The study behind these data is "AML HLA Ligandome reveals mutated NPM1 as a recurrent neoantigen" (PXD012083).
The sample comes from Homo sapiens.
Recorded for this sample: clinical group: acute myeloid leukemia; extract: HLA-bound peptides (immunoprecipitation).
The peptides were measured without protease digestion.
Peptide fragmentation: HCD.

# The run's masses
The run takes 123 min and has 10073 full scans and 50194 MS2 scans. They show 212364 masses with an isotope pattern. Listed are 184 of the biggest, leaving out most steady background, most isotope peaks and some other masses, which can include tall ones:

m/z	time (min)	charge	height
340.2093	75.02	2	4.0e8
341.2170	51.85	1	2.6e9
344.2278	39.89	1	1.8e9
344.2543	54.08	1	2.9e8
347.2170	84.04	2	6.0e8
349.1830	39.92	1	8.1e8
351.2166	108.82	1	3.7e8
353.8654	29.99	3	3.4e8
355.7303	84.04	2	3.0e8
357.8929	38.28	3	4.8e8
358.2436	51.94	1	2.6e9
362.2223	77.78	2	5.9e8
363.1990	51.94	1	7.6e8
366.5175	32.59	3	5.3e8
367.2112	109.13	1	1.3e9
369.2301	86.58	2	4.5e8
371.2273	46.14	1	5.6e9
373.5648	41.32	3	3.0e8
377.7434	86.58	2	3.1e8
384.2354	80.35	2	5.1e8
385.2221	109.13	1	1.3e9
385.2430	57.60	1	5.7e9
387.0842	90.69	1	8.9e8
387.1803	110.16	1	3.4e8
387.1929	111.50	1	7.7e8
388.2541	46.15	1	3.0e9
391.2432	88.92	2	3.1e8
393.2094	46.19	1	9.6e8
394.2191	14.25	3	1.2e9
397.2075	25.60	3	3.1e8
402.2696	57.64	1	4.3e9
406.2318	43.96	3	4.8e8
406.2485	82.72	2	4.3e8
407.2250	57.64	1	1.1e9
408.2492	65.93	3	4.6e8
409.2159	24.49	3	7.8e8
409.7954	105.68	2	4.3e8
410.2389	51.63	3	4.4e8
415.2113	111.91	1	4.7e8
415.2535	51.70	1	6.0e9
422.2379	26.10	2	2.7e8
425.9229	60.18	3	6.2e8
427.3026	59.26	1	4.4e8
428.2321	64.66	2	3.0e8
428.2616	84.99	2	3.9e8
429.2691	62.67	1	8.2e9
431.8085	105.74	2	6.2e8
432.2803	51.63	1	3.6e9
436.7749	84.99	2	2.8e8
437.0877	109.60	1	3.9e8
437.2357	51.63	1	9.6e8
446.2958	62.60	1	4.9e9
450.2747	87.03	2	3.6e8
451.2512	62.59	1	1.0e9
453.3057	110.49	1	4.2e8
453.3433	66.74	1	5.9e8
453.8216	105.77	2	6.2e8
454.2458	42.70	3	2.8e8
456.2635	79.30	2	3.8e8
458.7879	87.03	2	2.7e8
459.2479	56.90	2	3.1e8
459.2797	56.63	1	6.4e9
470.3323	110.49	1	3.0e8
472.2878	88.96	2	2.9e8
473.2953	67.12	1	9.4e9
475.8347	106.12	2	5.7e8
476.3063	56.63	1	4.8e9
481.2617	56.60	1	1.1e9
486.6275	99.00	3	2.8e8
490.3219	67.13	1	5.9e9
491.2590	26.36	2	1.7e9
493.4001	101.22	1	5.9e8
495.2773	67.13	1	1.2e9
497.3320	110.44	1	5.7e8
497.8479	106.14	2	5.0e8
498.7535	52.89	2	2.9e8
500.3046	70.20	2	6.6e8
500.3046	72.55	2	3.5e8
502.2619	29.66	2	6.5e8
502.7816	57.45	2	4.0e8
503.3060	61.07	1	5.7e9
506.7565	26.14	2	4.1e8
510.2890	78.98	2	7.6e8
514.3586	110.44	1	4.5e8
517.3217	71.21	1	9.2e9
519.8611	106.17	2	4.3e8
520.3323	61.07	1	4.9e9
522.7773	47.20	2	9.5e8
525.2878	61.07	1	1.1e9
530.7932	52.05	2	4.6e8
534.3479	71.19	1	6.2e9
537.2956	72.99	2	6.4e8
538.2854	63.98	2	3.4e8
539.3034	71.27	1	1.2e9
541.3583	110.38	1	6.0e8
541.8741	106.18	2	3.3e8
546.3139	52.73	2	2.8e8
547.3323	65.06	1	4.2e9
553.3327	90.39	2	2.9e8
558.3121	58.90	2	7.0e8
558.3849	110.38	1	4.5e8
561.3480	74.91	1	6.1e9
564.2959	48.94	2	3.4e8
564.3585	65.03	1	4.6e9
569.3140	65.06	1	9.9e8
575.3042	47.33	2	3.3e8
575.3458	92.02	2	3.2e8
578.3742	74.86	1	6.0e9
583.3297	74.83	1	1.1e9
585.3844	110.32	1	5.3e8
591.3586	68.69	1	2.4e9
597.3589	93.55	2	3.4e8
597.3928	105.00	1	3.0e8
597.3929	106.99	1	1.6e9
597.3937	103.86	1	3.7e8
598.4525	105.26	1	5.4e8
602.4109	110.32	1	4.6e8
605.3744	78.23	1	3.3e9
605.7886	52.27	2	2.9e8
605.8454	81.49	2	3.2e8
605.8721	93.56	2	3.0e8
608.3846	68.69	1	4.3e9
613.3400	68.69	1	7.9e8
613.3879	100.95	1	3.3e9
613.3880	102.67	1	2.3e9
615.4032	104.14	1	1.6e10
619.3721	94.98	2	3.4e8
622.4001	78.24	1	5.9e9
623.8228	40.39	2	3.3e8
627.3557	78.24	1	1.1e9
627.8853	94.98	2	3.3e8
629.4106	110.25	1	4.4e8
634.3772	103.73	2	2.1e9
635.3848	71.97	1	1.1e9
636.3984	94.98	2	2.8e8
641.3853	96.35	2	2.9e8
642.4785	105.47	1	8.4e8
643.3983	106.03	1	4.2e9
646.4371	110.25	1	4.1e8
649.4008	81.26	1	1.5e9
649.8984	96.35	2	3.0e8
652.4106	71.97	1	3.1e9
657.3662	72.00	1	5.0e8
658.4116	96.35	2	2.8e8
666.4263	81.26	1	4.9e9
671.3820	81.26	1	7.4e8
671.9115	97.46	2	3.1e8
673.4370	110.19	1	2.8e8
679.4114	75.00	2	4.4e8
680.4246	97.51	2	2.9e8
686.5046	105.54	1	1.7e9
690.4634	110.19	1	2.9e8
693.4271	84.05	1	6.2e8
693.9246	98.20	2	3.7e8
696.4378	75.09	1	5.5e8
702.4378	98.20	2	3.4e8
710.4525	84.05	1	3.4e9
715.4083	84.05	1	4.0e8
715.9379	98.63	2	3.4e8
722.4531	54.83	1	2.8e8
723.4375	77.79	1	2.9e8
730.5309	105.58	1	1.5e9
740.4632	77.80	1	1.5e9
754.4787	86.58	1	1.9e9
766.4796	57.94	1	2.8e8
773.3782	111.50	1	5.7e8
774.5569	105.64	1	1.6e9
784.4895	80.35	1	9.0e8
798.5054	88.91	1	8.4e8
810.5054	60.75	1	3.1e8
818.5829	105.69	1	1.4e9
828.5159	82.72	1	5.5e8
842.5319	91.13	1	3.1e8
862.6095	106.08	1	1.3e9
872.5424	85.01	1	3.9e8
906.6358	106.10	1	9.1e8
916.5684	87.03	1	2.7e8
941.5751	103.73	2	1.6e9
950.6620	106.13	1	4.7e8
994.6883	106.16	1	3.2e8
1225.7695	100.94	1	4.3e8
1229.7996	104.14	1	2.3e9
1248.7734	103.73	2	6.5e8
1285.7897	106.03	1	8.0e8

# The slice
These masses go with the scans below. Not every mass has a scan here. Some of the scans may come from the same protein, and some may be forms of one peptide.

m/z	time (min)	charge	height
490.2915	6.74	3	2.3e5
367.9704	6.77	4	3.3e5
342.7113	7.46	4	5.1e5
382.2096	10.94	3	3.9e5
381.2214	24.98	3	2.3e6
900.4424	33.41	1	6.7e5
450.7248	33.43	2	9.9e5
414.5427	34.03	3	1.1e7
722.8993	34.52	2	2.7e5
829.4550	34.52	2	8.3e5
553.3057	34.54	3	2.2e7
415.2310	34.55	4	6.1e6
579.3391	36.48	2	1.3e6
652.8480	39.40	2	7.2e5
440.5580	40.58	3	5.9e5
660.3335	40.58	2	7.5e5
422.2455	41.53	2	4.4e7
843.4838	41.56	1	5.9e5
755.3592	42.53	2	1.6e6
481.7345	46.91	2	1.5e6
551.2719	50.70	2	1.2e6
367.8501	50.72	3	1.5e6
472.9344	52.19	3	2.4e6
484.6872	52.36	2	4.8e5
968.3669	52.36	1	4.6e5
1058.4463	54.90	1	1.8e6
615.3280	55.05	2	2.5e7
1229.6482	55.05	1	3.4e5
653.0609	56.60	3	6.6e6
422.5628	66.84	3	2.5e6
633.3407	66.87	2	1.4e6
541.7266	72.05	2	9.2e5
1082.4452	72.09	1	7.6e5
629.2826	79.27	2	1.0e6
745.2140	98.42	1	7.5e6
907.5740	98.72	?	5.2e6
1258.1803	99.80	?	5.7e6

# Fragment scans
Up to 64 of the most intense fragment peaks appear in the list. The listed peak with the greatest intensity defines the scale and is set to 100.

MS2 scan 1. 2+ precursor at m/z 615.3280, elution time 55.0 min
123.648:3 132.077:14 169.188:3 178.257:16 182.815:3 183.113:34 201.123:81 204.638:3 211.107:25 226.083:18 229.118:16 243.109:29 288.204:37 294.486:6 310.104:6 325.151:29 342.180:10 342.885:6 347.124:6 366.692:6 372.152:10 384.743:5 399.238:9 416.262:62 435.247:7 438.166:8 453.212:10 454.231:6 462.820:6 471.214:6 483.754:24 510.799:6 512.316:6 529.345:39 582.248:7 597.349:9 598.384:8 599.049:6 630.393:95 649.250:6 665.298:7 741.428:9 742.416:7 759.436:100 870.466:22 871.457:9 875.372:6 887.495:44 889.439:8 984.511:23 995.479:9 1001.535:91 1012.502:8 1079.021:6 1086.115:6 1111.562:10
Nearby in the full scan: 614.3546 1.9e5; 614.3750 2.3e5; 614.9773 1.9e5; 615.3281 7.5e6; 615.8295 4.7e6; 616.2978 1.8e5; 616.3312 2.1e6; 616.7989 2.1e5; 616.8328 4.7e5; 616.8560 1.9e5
Candidate peptides:
  EVNQETIQRL (99%)
Source protein: SS18-like protein 2 (SS18L2, Q9UHA2)
Interpreted peaks: 759.436 is y_6 | 630.393 is y_5 | 1001.535 is y_8 | 201.123 is a_2 | 416.262 is y_3 | 887.495 is y_7 | 529.345 is y_4 | 288.204 is y_2 | 325.151 is b_3-18 | 243.109 is int. NQ | 211.107 is b_2-18 | 984.511 is y_8-17 | 870.466 is y_7-17 | 229.118 is b_2 | 453.212 is b_4-18 | 372.152 is int. NQE | 342.180 is int. VNQ | 741.428 is y_6-18 | 399.238 is y_3-17 | 742.416 is y_6-17 | 435.247 is y_7-18^2+ | 582.248 is b_5-18 | 471.214 is b_4 | 512.316 is y_4-17

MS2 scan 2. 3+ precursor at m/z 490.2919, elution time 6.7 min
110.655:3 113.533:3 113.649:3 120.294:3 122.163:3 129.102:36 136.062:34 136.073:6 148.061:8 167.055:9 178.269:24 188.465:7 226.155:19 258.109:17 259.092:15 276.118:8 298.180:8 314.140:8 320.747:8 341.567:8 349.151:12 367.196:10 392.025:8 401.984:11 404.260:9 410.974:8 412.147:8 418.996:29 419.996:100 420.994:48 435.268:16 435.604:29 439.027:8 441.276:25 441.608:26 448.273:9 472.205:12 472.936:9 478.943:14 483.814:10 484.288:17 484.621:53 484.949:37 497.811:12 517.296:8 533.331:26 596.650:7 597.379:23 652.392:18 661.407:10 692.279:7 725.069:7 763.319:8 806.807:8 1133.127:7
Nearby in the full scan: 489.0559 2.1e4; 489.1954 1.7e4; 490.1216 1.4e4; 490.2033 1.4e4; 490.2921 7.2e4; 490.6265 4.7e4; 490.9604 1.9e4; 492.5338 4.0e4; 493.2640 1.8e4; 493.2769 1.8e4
Candidate peptides:
  KVRGQTPKVAKQE (90%)
Source protein: Ubiquitin-like FUBI-ribosomal protein eS30 fusion protein (FAU, P62861)
Interpreted peaks: 484.621 is parent-17^3+ | 533.331 is b_10^2+ | 597.379 is b_11^2+ | 652.392 is b_6-18 | 484.288 is parent-18^3+ | 258.109 is y_2-18 | 259.092 is y_2-17 | 497.811 is b_9^2+ | 661.407 is b_12^2+ | 448.273 is b_8^2+ | 276.118 is y_2 | 148.061 is y_1

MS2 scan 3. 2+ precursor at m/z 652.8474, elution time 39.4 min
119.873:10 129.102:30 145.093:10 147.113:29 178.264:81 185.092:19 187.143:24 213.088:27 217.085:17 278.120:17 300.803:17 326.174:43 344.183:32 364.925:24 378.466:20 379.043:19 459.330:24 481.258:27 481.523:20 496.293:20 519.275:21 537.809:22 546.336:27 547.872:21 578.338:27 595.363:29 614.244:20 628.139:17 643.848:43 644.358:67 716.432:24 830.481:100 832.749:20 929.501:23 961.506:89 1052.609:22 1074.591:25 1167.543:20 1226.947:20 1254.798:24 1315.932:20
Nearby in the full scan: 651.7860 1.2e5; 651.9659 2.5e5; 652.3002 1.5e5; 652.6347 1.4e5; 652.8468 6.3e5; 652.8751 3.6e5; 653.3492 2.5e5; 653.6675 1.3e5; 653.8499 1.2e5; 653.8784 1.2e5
Candidate peptides:
  ETIMNQEKLAK (99%)
Source protein: Transcription factor BTF3 (BTF3, P20290)
Interpreted peaks: 830.481 is y_7 | 961.506 is y_8 | 326.174 is b_3-18 | 643.848 is parent-18^2+ | 344.183 is b_3 | 129.102 is y_1-18 | 147.113 is y_1 | 213.088 is b_2-18 | 481.258 is y_8^2+ | 1074.591 is y_9 | 459.330 is y_4 | 716.432 is y_6 | 537.809 is y_9^2+

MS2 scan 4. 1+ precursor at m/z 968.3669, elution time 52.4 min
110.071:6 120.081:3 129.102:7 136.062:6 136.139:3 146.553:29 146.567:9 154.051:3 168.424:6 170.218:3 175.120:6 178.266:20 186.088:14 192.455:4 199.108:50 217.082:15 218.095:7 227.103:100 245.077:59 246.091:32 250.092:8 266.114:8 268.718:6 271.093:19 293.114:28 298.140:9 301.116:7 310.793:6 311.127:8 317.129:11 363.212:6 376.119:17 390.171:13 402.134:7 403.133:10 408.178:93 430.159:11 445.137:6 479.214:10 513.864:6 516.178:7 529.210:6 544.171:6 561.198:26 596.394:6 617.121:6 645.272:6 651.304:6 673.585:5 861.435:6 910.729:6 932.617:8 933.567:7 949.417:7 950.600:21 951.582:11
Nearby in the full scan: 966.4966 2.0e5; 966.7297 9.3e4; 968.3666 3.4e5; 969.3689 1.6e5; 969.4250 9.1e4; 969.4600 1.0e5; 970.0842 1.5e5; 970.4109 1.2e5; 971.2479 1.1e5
Candidate peptides:
  DEMNAPEY (99%)
Source protein: Centrosomal protein of 162 kDa (CEP162, Q5TB80)
Interpreted peaks: 408.178 is y_3 | 245.077 is b_2 | 293.114 is y_2-18 | 561.198 is b_5 | 376.119 is b_3 | 217.082 is a_2 | 317.129 is int. MNA | 479.214 is y_4 | 298.140 is int. APE | 311.127 is y_2 | 544.171 is b_5-17

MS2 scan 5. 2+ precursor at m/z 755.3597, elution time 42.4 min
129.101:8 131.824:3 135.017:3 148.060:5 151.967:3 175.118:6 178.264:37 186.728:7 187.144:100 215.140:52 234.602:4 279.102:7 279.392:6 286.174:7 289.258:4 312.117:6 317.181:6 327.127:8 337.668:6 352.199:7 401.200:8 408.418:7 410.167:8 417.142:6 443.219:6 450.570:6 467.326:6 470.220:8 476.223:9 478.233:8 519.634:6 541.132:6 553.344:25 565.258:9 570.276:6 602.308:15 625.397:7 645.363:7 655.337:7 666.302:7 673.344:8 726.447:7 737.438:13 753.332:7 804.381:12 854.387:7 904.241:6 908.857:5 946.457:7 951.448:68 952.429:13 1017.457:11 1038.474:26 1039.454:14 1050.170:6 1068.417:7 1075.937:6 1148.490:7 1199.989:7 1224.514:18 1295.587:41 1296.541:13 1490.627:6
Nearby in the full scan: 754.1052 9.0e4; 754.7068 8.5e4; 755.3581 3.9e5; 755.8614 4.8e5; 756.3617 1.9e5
Candidate peptides:
  TIADASPTSTSKAME (99%)
Source protein: SS18-like protein 2 (SS18L2, Q9UHA2)
Interpreted peaks: 187.144 is a_2 | 951.448 is y_9 | 215.140 is b_2 | 1295.587 is y_13 | 1038.474 is y_10 | 602.308 is int. PTSTSK | 476.223 is y_9^2+ | 565.258 is y_5 | 478.233 is y_4 | 401.200 is b_4 | 286.174 is b_3 | 753.332 is y_7 | 666.302 is y_6 | 854.387 is y_8 | 279.102 is y_2 | 317.181 is int. TSK | 148.060 is y_1

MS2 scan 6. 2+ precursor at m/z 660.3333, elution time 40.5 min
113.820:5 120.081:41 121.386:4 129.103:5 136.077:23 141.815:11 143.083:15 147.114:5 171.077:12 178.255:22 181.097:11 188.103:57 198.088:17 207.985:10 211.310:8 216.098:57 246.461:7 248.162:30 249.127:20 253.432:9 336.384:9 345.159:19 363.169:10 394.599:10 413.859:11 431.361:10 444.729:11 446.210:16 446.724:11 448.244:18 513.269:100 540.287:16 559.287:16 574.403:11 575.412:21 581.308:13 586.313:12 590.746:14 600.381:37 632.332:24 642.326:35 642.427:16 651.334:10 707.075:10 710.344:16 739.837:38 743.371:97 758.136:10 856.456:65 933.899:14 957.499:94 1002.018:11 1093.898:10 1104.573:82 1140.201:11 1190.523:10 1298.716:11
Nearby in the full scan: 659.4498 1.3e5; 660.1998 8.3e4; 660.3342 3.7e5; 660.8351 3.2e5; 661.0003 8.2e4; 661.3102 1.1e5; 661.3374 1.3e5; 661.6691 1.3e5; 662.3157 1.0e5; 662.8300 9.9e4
Candidate peptides:
  NTFTITGHAETK (99%)
Source protein: Transcription factor BTF3 (BTF3, P20290)
Interpreted peaks: 743.371 is y_7 | 957.499 is y_9 | 1104.573 is y_10 | 856.456 is y_8 | 216.098 is b_2 | 188.103 is a_2 | 120.081 is immonium F | 642.326 is y_6 | 248.162 is y_2 | 249.127 is int. TF | 345.159 is b_3-18 | 448.244 is y_4 | 198.088 is b_2-18 | 559.287 is b_5-18 | 446.210 is b_4-18 | 651.334 is parent-18^2+ | 363.169 is b_3 | 129.103 is y_1-18 | 147.114 is y_1

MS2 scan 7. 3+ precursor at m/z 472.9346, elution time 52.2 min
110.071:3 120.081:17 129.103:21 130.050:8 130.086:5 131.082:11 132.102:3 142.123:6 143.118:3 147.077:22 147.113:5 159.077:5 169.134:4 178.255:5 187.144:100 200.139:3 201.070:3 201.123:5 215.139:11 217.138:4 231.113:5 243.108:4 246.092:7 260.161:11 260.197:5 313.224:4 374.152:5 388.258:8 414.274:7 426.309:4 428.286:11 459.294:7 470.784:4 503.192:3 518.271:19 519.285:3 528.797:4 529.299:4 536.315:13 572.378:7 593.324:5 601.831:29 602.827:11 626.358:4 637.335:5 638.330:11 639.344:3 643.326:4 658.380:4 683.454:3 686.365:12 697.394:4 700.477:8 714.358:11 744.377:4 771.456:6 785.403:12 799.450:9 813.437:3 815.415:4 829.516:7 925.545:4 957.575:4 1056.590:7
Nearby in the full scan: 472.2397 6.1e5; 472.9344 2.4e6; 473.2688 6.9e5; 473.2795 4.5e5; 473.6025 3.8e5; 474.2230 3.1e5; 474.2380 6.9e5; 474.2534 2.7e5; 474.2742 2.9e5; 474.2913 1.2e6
Candidate peptides:
  TIMNQEKLAKLQ (99%)
Source protein: Transcription factor BTF3 (BTF3, P20290)
Interpreted peaks: 187.144 is a_2 | 601.831 is y_10^2+ | 147.077 is y_1 | 536.315 is y_9^2+ | 215.139 is b_2 | 260.161 is y_2 | 130.050 is y_1-17 | 700.477 is y_6 | 388.258 is y_3 | 246.092 is int. MN | 572.378 is y_5 | 459.294 is y_4 | 829.516 is y_7 | 374.152 is int. MNQ | 593.324 is y_10-17^2+ | 658.380 is y_11^2+ | 957.575 is y_8 | 426.309 is int. LAKL | 313.224 is int. KLA | 243.108 is int. NQ | 683.454 is y_6-17 | 503.192 is int. MNQE | 200.139 is int. AK

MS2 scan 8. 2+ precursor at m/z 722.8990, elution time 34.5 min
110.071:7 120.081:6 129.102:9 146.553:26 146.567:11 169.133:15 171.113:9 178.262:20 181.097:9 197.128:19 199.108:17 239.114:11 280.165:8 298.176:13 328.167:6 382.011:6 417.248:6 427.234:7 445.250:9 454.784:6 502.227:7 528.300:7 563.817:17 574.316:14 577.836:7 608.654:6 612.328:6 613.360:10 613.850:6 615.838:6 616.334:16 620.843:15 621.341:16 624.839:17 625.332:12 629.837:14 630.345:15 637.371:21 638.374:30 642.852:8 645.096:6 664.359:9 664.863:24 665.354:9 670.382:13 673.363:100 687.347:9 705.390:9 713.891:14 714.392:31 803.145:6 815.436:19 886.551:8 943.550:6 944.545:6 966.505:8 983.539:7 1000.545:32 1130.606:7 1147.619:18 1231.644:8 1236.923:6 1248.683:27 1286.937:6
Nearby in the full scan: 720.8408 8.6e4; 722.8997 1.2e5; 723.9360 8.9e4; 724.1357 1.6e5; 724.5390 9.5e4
Candidate peptides:
  VPTFGKKKGPNANS (99%)
Source protein: Ubiquitin-like FUBI-ribosomal protein eS30 fusion protein (FAU, P62861)
Interpreted peaks: 673.363 is y_13^2+ | 1000.545 is y_10 | 714.392 is parent-17^2+ | 1248.683 is y_12 | 664.863 is y_13-17^2+ | 815.436 is y_8 | 197.128 is b_2 | 1147.619 is y_11 | 624.839 is y_12^2+ | 199.108 is int. PT | 616.334 is y_12-17^2+ | 169.133 is a_2 | 713.891 is parent-18^2+ | 574.316 is y_11^2+ | 670.382 is b_13^2+ | 298.176 is b_3 | 613.360 is b_12^2+ | 181.097 is int. PT-18 | 687.347 is y_7 | 664.359 is y_13-18^2+ | 171.113 is int. PT-28 | 445.250 is b_4 | 886.551 is b_8 | 280.165 is b_3-18 | 1231.644 is y_12-17 | 983.539 is y_10-17 | 502.227 is y_5 | 1130.606 is y_11-17 | 577.836 is b_11^2+ | 427.234 is b_4-18 | 615.838 is y_12-18^2+ | 417.248 is a_4 | 944.545 is y_9 13C | 943.550 is y_9 | 120.081 is immonium F

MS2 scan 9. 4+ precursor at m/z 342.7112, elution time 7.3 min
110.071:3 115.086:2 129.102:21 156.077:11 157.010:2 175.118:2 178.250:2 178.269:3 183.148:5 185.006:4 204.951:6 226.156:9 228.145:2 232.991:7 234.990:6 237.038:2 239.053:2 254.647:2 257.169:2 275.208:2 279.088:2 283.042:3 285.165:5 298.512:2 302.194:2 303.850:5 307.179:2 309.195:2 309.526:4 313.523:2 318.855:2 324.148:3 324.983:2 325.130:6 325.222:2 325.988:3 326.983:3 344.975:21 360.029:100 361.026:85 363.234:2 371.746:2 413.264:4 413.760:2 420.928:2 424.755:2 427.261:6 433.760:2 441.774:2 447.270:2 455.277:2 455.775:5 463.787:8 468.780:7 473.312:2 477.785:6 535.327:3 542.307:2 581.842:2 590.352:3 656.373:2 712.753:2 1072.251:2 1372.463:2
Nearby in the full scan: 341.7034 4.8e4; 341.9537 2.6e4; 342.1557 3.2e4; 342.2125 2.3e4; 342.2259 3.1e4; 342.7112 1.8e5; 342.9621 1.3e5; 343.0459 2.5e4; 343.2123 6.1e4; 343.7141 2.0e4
Candidate peptides:
  RAGKVRGQTPKVA (90%)
Source protein: Ubiquitin-like FUBI-ribosomal protein eS30 fusion protein (FAU, P62861)
Interpreted peaks: 468.780 is b_9-18^2+ | 427.261 is b_8^2+ | 477.785 is b_9^2+ | 285.165 is b_3 | 413.264 is b_4 | 590.352 is b_11^2+ | 257.169 is a_3 | 363.234 is b_7^2+ | 581.842 is b_11-17^2+ | 228.145 is b_2 | 318.855 is b_9^3+

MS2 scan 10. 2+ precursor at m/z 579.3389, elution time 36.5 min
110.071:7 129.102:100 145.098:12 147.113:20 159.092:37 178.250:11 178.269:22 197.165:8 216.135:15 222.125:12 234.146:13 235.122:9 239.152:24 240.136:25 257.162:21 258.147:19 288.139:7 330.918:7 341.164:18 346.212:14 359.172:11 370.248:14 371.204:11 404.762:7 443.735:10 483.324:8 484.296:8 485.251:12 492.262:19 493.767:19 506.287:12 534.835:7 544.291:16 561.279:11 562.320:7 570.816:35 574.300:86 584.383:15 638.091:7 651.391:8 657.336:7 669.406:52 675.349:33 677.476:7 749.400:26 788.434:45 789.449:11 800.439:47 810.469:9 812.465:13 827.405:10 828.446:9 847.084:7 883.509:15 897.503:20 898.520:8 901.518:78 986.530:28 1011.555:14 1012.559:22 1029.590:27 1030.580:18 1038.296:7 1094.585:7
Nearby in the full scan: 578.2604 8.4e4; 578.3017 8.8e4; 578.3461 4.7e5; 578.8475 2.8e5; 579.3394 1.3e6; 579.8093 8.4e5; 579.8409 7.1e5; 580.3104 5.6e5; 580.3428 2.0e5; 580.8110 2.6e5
Candidate peptides:
  KQILTPMAQK (99%)
Source protein: Pumilio homolog 3 (PUM3, Q15397)
Interpreted peaks: 129.102 is y_1-18 | 574.300 is y_5 | 901.518 is y_8 | 788.434 is y_7 | 570.816 is parent-17^2+ | 675.349 is y_6 | 1029.590 is y_9 | 240.136 is b_2-17 | 239.152 is b_2-18 | 1012.559 is y_9-17 | 257.162 is b_2 | 147.113 is y_1 | 258.147 is y_2-17 | 584.383 is b_5 | 883.509 is b_8 | 346.212 is y_3 | 370.248 is b_3 | 1011.555 is b_9 | 812.465 is b_7 | 506.287 is b_9^2+ | 483.324 is b_4 | 657.336 is y_6-18

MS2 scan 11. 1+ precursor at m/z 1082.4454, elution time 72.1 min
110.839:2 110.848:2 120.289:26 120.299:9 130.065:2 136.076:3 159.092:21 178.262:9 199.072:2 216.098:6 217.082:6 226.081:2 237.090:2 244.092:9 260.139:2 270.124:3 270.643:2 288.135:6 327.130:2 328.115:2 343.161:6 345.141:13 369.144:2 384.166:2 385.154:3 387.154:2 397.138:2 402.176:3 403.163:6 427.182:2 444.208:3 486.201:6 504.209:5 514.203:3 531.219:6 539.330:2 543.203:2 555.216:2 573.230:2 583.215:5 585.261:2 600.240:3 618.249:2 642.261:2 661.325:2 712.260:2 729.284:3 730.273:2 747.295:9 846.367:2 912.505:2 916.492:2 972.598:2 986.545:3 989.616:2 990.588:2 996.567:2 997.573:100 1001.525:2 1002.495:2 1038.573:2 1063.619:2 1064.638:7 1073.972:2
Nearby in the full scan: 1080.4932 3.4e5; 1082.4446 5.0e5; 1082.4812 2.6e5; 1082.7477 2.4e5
Candidate peptides:
  SEWTNEVSM (99%)
Source protein: Exostosin-2 (EXT2, Q93063)
Interpreted peaks: 159.092 is immonium W | 747.295 is b_6 | 486.201 is b_4-18 | 217.082 is b_2 | 403.163 is b_3 | 504.209 is b_4 | 729.284 is b_6-18 | 600.240 is b_5-18 | 730.273 is b_6-17 | 237.090 is y_2 | 618.249 is b_5 | 846.367 is b_7

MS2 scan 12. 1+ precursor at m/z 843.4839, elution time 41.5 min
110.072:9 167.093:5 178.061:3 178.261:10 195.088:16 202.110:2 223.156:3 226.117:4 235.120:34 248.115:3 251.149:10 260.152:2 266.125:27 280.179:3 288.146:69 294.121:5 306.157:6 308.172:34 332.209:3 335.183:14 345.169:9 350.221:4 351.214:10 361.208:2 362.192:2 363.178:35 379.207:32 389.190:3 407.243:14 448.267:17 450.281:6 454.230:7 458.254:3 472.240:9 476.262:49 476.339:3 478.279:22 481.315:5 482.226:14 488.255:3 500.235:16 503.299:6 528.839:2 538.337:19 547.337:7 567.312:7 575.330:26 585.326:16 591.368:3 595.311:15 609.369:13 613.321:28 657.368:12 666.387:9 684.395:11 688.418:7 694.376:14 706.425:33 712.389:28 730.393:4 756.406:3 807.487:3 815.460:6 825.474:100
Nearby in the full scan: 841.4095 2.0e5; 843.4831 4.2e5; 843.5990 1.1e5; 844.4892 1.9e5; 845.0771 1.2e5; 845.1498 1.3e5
Candidate peptides:
  HPAGHLVL (99%)
Source protein: Pumilio homolog 3 (PUM3, Q15397)
Interpreted peaks: 825.474 is parent-18 | 476.262 is int. PAGHL | 363.178 is b_4 | 235.120 is b_2 | 308.172 is int. GHL | 706.425 is y_7 | 379.207 is int. AGHL | 613.321 is b_6 | 712.389 is b_7 | 266.125 is int. AGH | 575.330 is int. PAGHLV | 538.337 is y_5 | 195.088 is int. GH | 500.235 is b_5 | 585.326 is a_6 | 595.311 is b_6-18 | 694.376 is b_7-18 | 407.243 is int. GHLV | 482.226 is b_5-18 | 335.183 is a_4 | 609.369 is y_6 | 684.395 is a_7 | 251.149 is int. HL | 472.240 is a_5 | 345.169 is b_4-18 | 110.072 is immonium H | 306.157 is b_3 | 481.315 is y_4 | 167.093 is int. GH-28 | 350.221 is int. HLV | 226.117 is int. PAG | 223.156 is int. HL-28

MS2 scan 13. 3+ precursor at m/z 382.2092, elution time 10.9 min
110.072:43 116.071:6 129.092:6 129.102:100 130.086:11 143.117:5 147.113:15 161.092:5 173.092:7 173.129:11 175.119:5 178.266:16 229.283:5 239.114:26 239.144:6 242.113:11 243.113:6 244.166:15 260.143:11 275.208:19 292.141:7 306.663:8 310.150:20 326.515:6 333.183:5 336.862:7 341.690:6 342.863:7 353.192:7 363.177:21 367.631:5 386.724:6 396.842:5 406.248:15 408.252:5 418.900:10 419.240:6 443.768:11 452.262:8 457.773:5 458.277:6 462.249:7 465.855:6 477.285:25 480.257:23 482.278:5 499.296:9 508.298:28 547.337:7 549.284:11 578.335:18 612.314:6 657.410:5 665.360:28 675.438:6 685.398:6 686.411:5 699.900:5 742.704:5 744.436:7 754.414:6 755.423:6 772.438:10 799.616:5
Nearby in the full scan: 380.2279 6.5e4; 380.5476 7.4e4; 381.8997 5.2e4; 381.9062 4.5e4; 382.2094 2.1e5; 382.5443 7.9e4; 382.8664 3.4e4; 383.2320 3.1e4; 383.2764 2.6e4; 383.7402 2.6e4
Candidate peptides:
  HTAAVSTAMKK (99%)
Source protein: Adenine DNA glycosylase (MUTYH, Q9UIF7)
Interpreted peaks: 129.102 is y_1-18 | 110.072 is immonium H | 665.360 is y_6 | 239.114 is b_2 | 477.285 is y_4 | 480.257 is b_5 | 363.177 is b_4-18 | 310.150 is b_3 | 275.208 is y_2 | 578.335 is y_5 | 406.248 is y_3 | 147.113 is y_1 | 130.086 is y_1-17 | 549.284 is b_6-18 | 260.143 is int. MK | 452.262 is a_5 | 292.141 is b_3-18 | 173.092 is int. TA | 462.249 is b_5-18 | 239.144 is y_4^2+ | 333.183 is y_6^2+

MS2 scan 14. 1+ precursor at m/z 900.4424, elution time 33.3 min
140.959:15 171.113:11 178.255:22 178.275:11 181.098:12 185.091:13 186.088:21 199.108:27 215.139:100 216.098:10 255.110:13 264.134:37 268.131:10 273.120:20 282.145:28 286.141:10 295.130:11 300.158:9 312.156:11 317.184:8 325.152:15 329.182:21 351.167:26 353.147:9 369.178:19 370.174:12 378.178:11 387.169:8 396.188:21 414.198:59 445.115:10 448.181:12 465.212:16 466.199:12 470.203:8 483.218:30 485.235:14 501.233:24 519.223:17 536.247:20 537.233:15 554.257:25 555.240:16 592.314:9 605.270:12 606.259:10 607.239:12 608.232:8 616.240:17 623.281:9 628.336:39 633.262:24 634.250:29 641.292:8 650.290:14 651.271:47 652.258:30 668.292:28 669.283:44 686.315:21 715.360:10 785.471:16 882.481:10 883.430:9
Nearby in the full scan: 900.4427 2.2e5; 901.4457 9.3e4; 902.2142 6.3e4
Candidate peptides:
  ANSPTTNPV (99%)
Source protein: Cell growth regulator with EF hand domain protein 1 (CGREF1, Q99674)
Interpreted peaks: 215.139 is y_2 | 414.198 is int. PTTN | 669.283 is b_7-17 | 628.336 is y_6 | 668.292 is b_7-18 | 282.145 is int. PTT-18 | 554.257 is b_6-18 | 186.088 is b_2 | 686.315 is b_7 | 329.182 is y_3 | 273.120 is b_3 | 555.240 is b_6-17 | 370.174 is b_4 | 715.360 is y_7 | 268.131 is int. SPT-18 | 286.141 is int. SPT | 300.158 is int. PTT | 883.430 is parent-17 | 353.147 is b_4-17

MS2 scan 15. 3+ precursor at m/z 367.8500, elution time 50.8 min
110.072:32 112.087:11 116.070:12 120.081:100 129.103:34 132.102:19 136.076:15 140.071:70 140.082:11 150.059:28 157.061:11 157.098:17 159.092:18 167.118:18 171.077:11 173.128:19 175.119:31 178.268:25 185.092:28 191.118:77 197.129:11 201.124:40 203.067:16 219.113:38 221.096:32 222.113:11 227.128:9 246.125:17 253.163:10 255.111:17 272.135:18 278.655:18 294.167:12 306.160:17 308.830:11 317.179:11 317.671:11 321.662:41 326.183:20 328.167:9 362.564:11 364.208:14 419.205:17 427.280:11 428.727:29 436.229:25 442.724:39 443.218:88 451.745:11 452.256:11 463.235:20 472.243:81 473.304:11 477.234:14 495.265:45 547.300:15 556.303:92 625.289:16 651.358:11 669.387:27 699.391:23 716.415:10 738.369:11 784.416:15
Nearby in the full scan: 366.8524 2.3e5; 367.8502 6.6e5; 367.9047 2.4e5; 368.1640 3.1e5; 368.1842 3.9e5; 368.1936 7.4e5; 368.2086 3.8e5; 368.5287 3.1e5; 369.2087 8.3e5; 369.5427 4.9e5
Candidate peptides:
  ETSDILHRM (99%)
Source protein: Serine/threonine-protein kinase TBK1 (TBK1, Q9UHD2)
Interpreted peaks: 556.303 is y_4 | 443.218 is y_3 | 110.072 is immonium H | 150.059 is y_1 | 669.387 is y_5 | 436.229 is y_7^2+ | 278.655 is y_4^2+ | 306.160 is y_2 | 784.416 is y_6 | 222.113 is y_3^2+ | 112.087 is immonium R-17

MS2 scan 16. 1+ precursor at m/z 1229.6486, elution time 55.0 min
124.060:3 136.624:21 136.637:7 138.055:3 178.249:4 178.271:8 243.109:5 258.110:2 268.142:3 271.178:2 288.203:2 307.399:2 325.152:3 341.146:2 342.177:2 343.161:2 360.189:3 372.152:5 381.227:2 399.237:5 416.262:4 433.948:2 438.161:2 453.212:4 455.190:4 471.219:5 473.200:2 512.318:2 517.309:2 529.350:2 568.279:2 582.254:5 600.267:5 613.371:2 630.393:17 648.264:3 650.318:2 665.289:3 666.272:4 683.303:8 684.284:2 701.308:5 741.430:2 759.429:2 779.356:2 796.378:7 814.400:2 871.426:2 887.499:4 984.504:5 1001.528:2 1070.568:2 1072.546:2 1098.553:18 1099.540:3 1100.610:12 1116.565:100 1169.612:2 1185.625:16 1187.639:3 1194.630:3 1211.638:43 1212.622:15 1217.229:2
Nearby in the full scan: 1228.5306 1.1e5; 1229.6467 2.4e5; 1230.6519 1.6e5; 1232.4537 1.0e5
The same neutral mass as scan 1, at another charge and at about the same time. The peaks in common include scan 1's b_4, y_2, y_3, y_4, y_5, y_6, y_7 and y_8.
Candidate peptides:
  EVNQETIQRL (99%)
Source protein: SS18-like protein 2 (SS18L2, Q9UHA2)
Interpreted peaks: 1211.638 is parent-18 | 1098.553 is b_9 | 630.393 is y_5 | 1212.622 is parent-17 | 1100.610 is y_9 | 683.303 is b_6-18 | 796.378 is b_7-18 | 701.308 is b_6 | 372.152 is int. NQE | 582.254 is b_5-18 | 243.109 is int. NQ | 600.267 is b_5 | 471.219 is b_4 | 984.504 is y_8-17 | 416.262 is y_3 | 887.499 is y_7 | 342.177 is int. VNQ | 473.200 is int. NQET | 288.203 is y_2 | 343.161 is b_3 | 814.400 is b_7 | 529.350 is y_4 | 613.371 is y_5-17 | 684.284 is b_6-17 | 741.430 is y_6-18 | 258.110 is int. QE | 1001.528 is y_8 | 759.429 is y_6

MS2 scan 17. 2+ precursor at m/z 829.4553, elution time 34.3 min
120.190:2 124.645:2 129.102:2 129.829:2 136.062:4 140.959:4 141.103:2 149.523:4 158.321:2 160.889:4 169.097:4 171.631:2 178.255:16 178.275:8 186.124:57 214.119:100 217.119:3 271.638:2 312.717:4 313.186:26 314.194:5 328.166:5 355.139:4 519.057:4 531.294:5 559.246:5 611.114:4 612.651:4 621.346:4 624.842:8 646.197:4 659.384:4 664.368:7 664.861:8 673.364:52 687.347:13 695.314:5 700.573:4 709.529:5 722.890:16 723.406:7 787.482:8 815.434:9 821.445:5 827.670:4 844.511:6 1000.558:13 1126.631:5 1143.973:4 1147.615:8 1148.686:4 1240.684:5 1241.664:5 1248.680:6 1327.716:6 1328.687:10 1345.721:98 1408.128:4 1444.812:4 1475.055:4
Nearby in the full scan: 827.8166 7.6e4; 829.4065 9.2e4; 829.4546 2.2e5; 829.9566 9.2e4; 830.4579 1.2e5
Relative to scan 8, this peptide measures about 213.11 Da heavier. Recurring here: scan 8's y_7, y_8, y_10, y_11, y_12, y_12^2+ and y_13^2+.
Candidate peptides:
  NVVPTFGKKKGPNANS (99%)
Source protein: Ubiquitin-like FUBI-ribosomal protein eS30 fusion protein (FAU, P62861)
Interpreted peaks: 214.119 is b_2 | 1345.721 is y_13 | 186.124 is a_2 | 673.364 is y_13^2+ | 313.186 is b_3 | 722.890 is y_14^2+ | 687.347 is y_7 | 1000.558 is y_10 | 1328.687 is y_13-17 | 815.434 is y_8 | 664.861 is y_13-17^2+ | 1147.615 is y_11 | 624.842 is y_12^2+ | 664.368 is y_13-18^2+ | 1327.716 is y_13-18 | 1248.680 is y_12 | 531.294 is int. PTFGK | 559.246 is y_6 | 659.384 is int. PTFGKK | 1444.812 is y_14

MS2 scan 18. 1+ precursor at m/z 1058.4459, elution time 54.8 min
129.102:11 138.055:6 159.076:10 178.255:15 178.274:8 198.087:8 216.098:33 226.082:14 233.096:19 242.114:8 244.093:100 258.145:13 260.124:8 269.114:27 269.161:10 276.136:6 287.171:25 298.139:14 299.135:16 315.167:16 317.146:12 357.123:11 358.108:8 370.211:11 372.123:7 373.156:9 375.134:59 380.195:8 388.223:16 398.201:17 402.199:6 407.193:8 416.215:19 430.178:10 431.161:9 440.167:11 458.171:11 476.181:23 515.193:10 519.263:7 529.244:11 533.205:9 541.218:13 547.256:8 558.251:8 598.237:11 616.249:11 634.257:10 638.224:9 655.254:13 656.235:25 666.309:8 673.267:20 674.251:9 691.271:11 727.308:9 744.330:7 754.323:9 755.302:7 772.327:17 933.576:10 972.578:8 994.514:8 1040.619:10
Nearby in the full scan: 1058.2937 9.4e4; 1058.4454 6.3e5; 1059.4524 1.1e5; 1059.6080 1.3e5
Candidate peptides:
  NEMTGTGVSY (99%)
Source protein: Centrosomal protein of 162 kDa (CEP162, Q5TB80)
Interpreted peaks: 244.093 is b_2 | 375.134 is b_3 | 216.098 is a_2 | 269.114 is y_2 | 476.181 is b_4 | 673.267 is b_7-18 | 772.327 is b_8-18 | 315.167 is int. GTGV | 258.145 is int. TGV | 317.146 is int. TGTG | 691.271 is b_7 | 634.257 is b_6 | 515.193 is b_5-18 | 674.251 is b_7-17 | 533.205 is b_5 | 242.114 is int. TGT-18 | 407.193 is y_4-18 | 260.124 is int. TGT | 666.309 is y_7-18

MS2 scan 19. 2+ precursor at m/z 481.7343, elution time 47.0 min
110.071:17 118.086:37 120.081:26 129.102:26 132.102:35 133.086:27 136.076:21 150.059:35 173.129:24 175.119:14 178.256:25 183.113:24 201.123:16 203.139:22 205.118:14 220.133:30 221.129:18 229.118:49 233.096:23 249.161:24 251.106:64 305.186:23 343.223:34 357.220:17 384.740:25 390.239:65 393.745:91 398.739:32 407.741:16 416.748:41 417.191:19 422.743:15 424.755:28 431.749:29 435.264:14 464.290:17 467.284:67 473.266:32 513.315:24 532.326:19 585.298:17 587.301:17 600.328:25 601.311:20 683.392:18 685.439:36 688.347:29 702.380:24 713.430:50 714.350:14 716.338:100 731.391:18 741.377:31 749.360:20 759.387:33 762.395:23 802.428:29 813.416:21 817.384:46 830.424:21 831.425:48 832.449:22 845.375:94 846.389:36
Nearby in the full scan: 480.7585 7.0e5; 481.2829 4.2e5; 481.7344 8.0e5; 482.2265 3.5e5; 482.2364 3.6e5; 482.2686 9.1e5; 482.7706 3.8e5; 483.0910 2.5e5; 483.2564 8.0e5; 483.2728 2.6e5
Candidate peptides:
  MERIGEEV (99%)
Source protein: Protein BEX1 (BEX1, Q9HBH7) (or a close relative)
Interpreted peaks: 716.338 is b_6 | 845.375 is b_7 | 229.118 is y_2-18 | 831.425 is y_7 | 817.384 is a_7 | 118.086 is y_1 | 688.347 is a_6 | 702.380 is y_6 | 233.096 is a_2 | 813.416 is y_7-18 | 417.191 is b_3 | 587.301 is b_5

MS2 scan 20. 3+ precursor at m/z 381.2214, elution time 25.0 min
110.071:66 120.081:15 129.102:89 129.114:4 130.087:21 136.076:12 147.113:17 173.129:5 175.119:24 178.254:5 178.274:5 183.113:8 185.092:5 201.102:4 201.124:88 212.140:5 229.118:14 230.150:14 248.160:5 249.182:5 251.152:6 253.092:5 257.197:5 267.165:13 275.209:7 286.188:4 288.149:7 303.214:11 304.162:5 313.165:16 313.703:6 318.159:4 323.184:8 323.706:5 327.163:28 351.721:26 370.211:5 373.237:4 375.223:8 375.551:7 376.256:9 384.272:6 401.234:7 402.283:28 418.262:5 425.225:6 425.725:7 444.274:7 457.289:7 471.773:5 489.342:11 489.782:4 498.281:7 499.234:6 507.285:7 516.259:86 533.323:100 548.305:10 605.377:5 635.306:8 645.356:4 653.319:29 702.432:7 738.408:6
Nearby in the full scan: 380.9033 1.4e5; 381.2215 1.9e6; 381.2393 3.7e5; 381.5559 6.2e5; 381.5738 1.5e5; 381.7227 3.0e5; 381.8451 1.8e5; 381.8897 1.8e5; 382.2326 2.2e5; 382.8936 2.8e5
Candidate peptides:
  RMLDHLTKK (99%)
Source protein: Liprin-alpha-1 (PPFIA1, Q13136) (or a close relative)
Interpreted peaks: 129.102 is y_1-18 | 201.124 is b_3^2+ | 516.259 is b_4 | 110.071 is immonium H | 653.319 is b_5 | 327.163 is b_5^2+ | 130.087 is y_1-17 | 147.113 is y_1 | 229.118 is int. LD | 230.150 is int. TK | 489.342 is y_4 | 376.256 is y_3 | 375.223 is parent-18^3+ | 635.306 is b_5-18 | 401.234 is b_3 | 275.209 is y_2 | 288.149 is b_2 | 498.281 is b_8^2+ | 375.551 is parent-17^3+ | 499.234 is b_4-17 | 313.703 is y_5^2+ | 251.152 is int. HL | 425.225 is b_7-18^2+ | 257.197 is y_2-18 | 253.092 is int. DH | 212.140 is int. TK-18 | 318.159 is b_5-18^2+ | 129.114 is a_1 | 373.237 is a_3

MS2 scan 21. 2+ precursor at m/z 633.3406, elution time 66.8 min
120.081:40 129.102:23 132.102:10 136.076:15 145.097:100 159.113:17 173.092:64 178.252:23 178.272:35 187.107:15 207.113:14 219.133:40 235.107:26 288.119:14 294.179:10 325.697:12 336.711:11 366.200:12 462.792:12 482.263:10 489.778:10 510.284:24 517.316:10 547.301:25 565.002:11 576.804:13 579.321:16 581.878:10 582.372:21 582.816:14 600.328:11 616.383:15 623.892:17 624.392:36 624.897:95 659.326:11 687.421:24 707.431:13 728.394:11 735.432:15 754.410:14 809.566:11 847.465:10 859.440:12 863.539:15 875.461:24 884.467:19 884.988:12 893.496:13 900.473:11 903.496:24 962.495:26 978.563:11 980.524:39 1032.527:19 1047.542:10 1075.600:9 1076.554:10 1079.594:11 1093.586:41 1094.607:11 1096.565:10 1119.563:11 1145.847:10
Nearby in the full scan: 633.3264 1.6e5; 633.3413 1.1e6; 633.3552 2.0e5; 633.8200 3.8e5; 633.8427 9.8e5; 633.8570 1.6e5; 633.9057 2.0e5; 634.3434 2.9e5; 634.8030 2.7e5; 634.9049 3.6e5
Candidate peptides:
  TADDKKLQFSL (99%)
Source protein: Transcription factor BTF3 (BTF3, P20290)
Interpreted peaks: 145.097 is a_2 | 173.092 is b_2 | 1093.586 is y_9 | 120.081 is immonium F | 219.133 is y_2 | 547.301 is y_9^2+ | 735.432 is y_6 | 863.539 is y_7 | 288.119 is b_3 | 754.410 is b_7-18 | 582.816 is y_10^2+ | 366.200 is y_3 | 978.563 is y_8 | 900.473 is b_8 | 659.326 is b_6 | 517.316 is int. KLQF | 132.102 is y_1 | 1047.542 is b_9 | 489.778 is y_8^2+ | 1076.554 is y_9-17
Probably co-isolated: SVVSWKTGVFR (2+), giving 187.107 is b_2 | 579.321 is y_5 | 893.496 is y_7 | 980.524 is y_8 | 1079.594 is y_9

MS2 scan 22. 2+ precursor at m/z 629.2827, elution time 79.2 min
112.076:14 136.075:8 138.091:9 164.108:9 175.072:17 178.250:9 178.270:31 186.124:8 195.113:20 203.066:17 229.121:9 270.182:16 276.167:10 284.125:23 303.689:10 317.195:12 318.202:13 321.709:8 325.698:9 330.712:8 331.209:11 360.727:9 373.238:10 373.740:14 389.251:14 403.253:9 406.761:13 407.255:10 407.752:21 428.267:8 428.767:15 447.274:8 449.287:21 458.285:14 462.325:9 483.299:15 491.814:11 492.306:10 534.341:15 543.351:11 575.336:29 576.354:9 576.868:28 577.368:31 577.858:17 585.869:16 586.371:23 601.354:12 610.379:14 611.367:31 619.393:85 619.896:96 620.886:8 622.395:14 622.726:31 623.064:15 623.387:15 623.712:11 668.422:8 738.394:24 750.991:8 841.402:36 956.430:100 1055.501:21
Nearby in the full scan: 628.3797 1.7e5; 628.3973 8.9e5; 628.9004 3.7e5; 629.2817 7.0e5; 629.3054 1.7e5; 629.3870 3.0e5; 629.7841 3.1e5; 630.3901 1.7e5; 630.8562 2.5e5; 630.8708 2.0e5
Candidate peptides:
  DSVDCYWITR (99%)
Source protein: TBC1 domain family member 7 (TBC1D7, Q9P0N9)
Interpreted peaks: 956.430 is y_7 | 841.402 is y_6 | 575.336 is y_4 | 738.394 is y_5 | 284.125 is b_3-18 | 1055.501 is y_8 | 203.066 is b_2 | 175.072 is a_2 | 389.251 is y_3 | 276.167 is y_2 | 136.075 is immonium Y

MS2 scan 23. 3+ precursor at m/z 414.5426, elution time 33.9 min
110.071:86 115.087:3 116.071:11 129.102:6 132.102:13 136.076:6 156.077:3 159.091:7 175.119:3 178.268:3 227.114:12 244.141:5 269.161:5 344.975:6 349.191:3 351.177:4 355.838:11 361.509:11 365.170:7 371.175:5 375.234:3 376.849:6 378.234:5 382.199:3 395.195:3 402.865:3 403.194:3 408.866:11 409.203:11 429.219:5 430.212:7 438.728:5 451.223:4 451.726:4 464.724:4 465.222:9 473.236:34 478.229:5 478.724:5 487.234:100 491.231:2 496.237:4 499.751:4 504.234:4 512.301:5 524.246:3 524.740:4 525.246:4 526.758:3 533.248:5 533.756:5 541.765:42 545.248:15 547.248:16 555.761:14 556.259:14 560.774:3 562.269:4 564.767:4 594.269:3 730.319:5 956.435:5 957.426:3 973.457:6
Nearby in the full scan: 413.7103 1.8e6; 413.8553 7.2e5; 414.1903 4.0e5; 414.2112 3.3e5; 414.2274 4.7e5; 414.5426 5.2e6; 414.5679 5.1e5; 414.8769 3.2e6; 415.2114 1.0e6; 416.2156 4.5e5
Candidate peptides:
  SRWDRGTNHL (99%)
Source protein: Exostosin-2 (EXT2, Q93063)
Interpreted peaks: 487.234 is b_8^2+ | 110.071 is immonium H | 547.248 is b_9-17^2+ | 545.248 is b_4 | 556.259 is b_9^2+ 13C | 555.761 is b_9^2+ | 132.102 is y_1 | 227.114 is b_2-17 | 409.203 is parent-17^3+ 13C | 408.866 is parent-17^3+ | 159.091 is immonium W | 973.457 is b_8 | 244.141 is b_2 | 478.724 is b_8-17^2+ | 478.229 is b_8-18^2+ | 371.175 is b_6-17^2+ | 429.219 is int. RGTN | 269.161 is y_2 | 956.435 is b_8-17 | 351.177 is b_5^2+ | 349.191 is y_6^2+ | 524.246 is y_5-17 | 491.231 is y_8-17^2+

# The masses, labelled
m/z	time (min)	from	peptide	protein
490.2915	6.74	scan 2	KVRGQTPKVAKQE	FAU
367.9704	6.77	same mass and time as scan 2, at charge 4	KVRGQTPKVAKQE	FAU
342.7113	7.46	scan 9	RAGKVRGQTPKVA	FAU
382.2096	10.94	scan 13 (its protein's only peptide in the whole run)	HTAAVSTAMKK	MUTYH (rests on one peptide)
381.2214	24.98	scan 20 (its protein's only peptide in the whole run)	RMLDHLTKK	PPFIA1 (or a close relative) (rests on one peptide)
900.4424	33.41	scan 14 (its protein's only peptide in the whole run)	ANSPTTNPV	CGREF1 (rests on one peptide)
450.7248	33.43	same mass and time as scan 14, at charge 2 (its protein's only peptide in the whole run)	ANSPTTNPV	CGREF1 (rests on one peptide)
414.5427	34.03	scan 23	SRWDRGTNHL	EXT2
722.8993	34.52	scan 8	VPTFGKKKGPNANS	FAU
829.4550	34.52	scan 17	NVVPTFGKKKGPNANS	FAU
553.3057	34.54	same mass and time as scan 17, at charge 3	NVVPTFGKKKGPNANS	FAU
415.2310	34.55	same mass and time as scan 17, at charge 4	NVVPTFGKKKGPNANS	FAU
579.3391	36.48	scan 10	KQILTPMAQK	PUM3
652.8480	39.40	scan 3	ETIMNQEKLAK	BTF3
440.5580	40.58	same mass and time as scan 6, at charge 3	NTFTITGHAETK	BTF3
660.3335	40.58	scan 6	NTFTITGHAETK	BTF3
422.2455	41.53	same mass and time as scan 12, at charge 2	HPAGHLVL	PUM3
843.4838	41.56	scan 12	HPAGHLVL	PUM3
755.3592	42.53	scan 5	TIADASPTSTSKAME	SS18L2
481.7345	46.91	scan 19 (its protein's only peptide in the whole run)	MERIGEEV	BEX1 (or a close relative) (rests on one peptide)
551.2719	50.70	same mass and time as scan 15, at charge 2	ETSDILHRM	TBK1
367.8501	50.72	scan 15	ETSDILHRM	TBK1
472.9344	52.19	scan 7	TIMNQEKLAKLQ	BTF3
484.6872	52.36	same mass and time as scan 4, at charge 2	DEMNAPEY	CEP162
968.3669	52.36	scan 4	DEMNAPEY	CEP162
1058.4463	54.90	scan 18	NEMTGTGVSY	CEP162
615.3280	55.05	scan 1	EVNQETIQRL	SS18L2
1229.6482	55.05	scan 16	EVNQETIQRL	SS18L2
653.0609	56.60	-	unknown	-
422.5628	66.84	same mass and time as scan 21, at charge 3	TADDKKLQFSL	BTF3
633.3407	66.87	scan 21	TADDKKLQFSL	BTF3
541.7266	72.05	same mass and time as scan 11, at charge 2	SEWTNEVSM	EXT2
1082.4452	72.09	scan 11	SEWTNEVSM	EXT2
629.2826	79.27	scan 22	DSVDCYWITR	TBC1D7
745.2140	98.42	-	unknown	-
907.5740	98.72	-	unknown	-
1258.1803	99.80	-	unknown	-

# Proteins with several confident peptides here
- Scans 1, 5 and 16: 2 peptides of SS18-like protein 2 (SS18L2, Q9UHA2). These scans cover residues 15-24 and 63-77 of its 77 residues.
- Scans 2, 8, 9 and 17: 4 peptides of Ubiquitin-like FUBI-ribosomal protein eS30 fusion protein (FAU, P62861). These scans cover residues 82-97 and 118-133 of its 133 residues.
- Scans 3, 6, 7 and 21: 4 peptides of Transcription factor BTF3 (BTF3, P20290). These scans cover residues 47-59, 82-92 and 130-141 of its 206 residues.
- Scans 4 and 18: 2 peptides of Centrosomal protein of 162 kDa (CEP162, Q5TB80). These scans cover residues 273-282 and 1396-1403 of its 1403 residues.
- Scans 10 and 12: 2 peptides of Pumilio homolog 3 (PUM3, Q15397). These scans cover residues 310-319 and 551-558 of its 648 residues.
- Scans 11 and 23: 2 peptides of Exostosin-2 (EXT2, Q93063). These scans cover residues 178-187 and 584-592 of its 718 residues.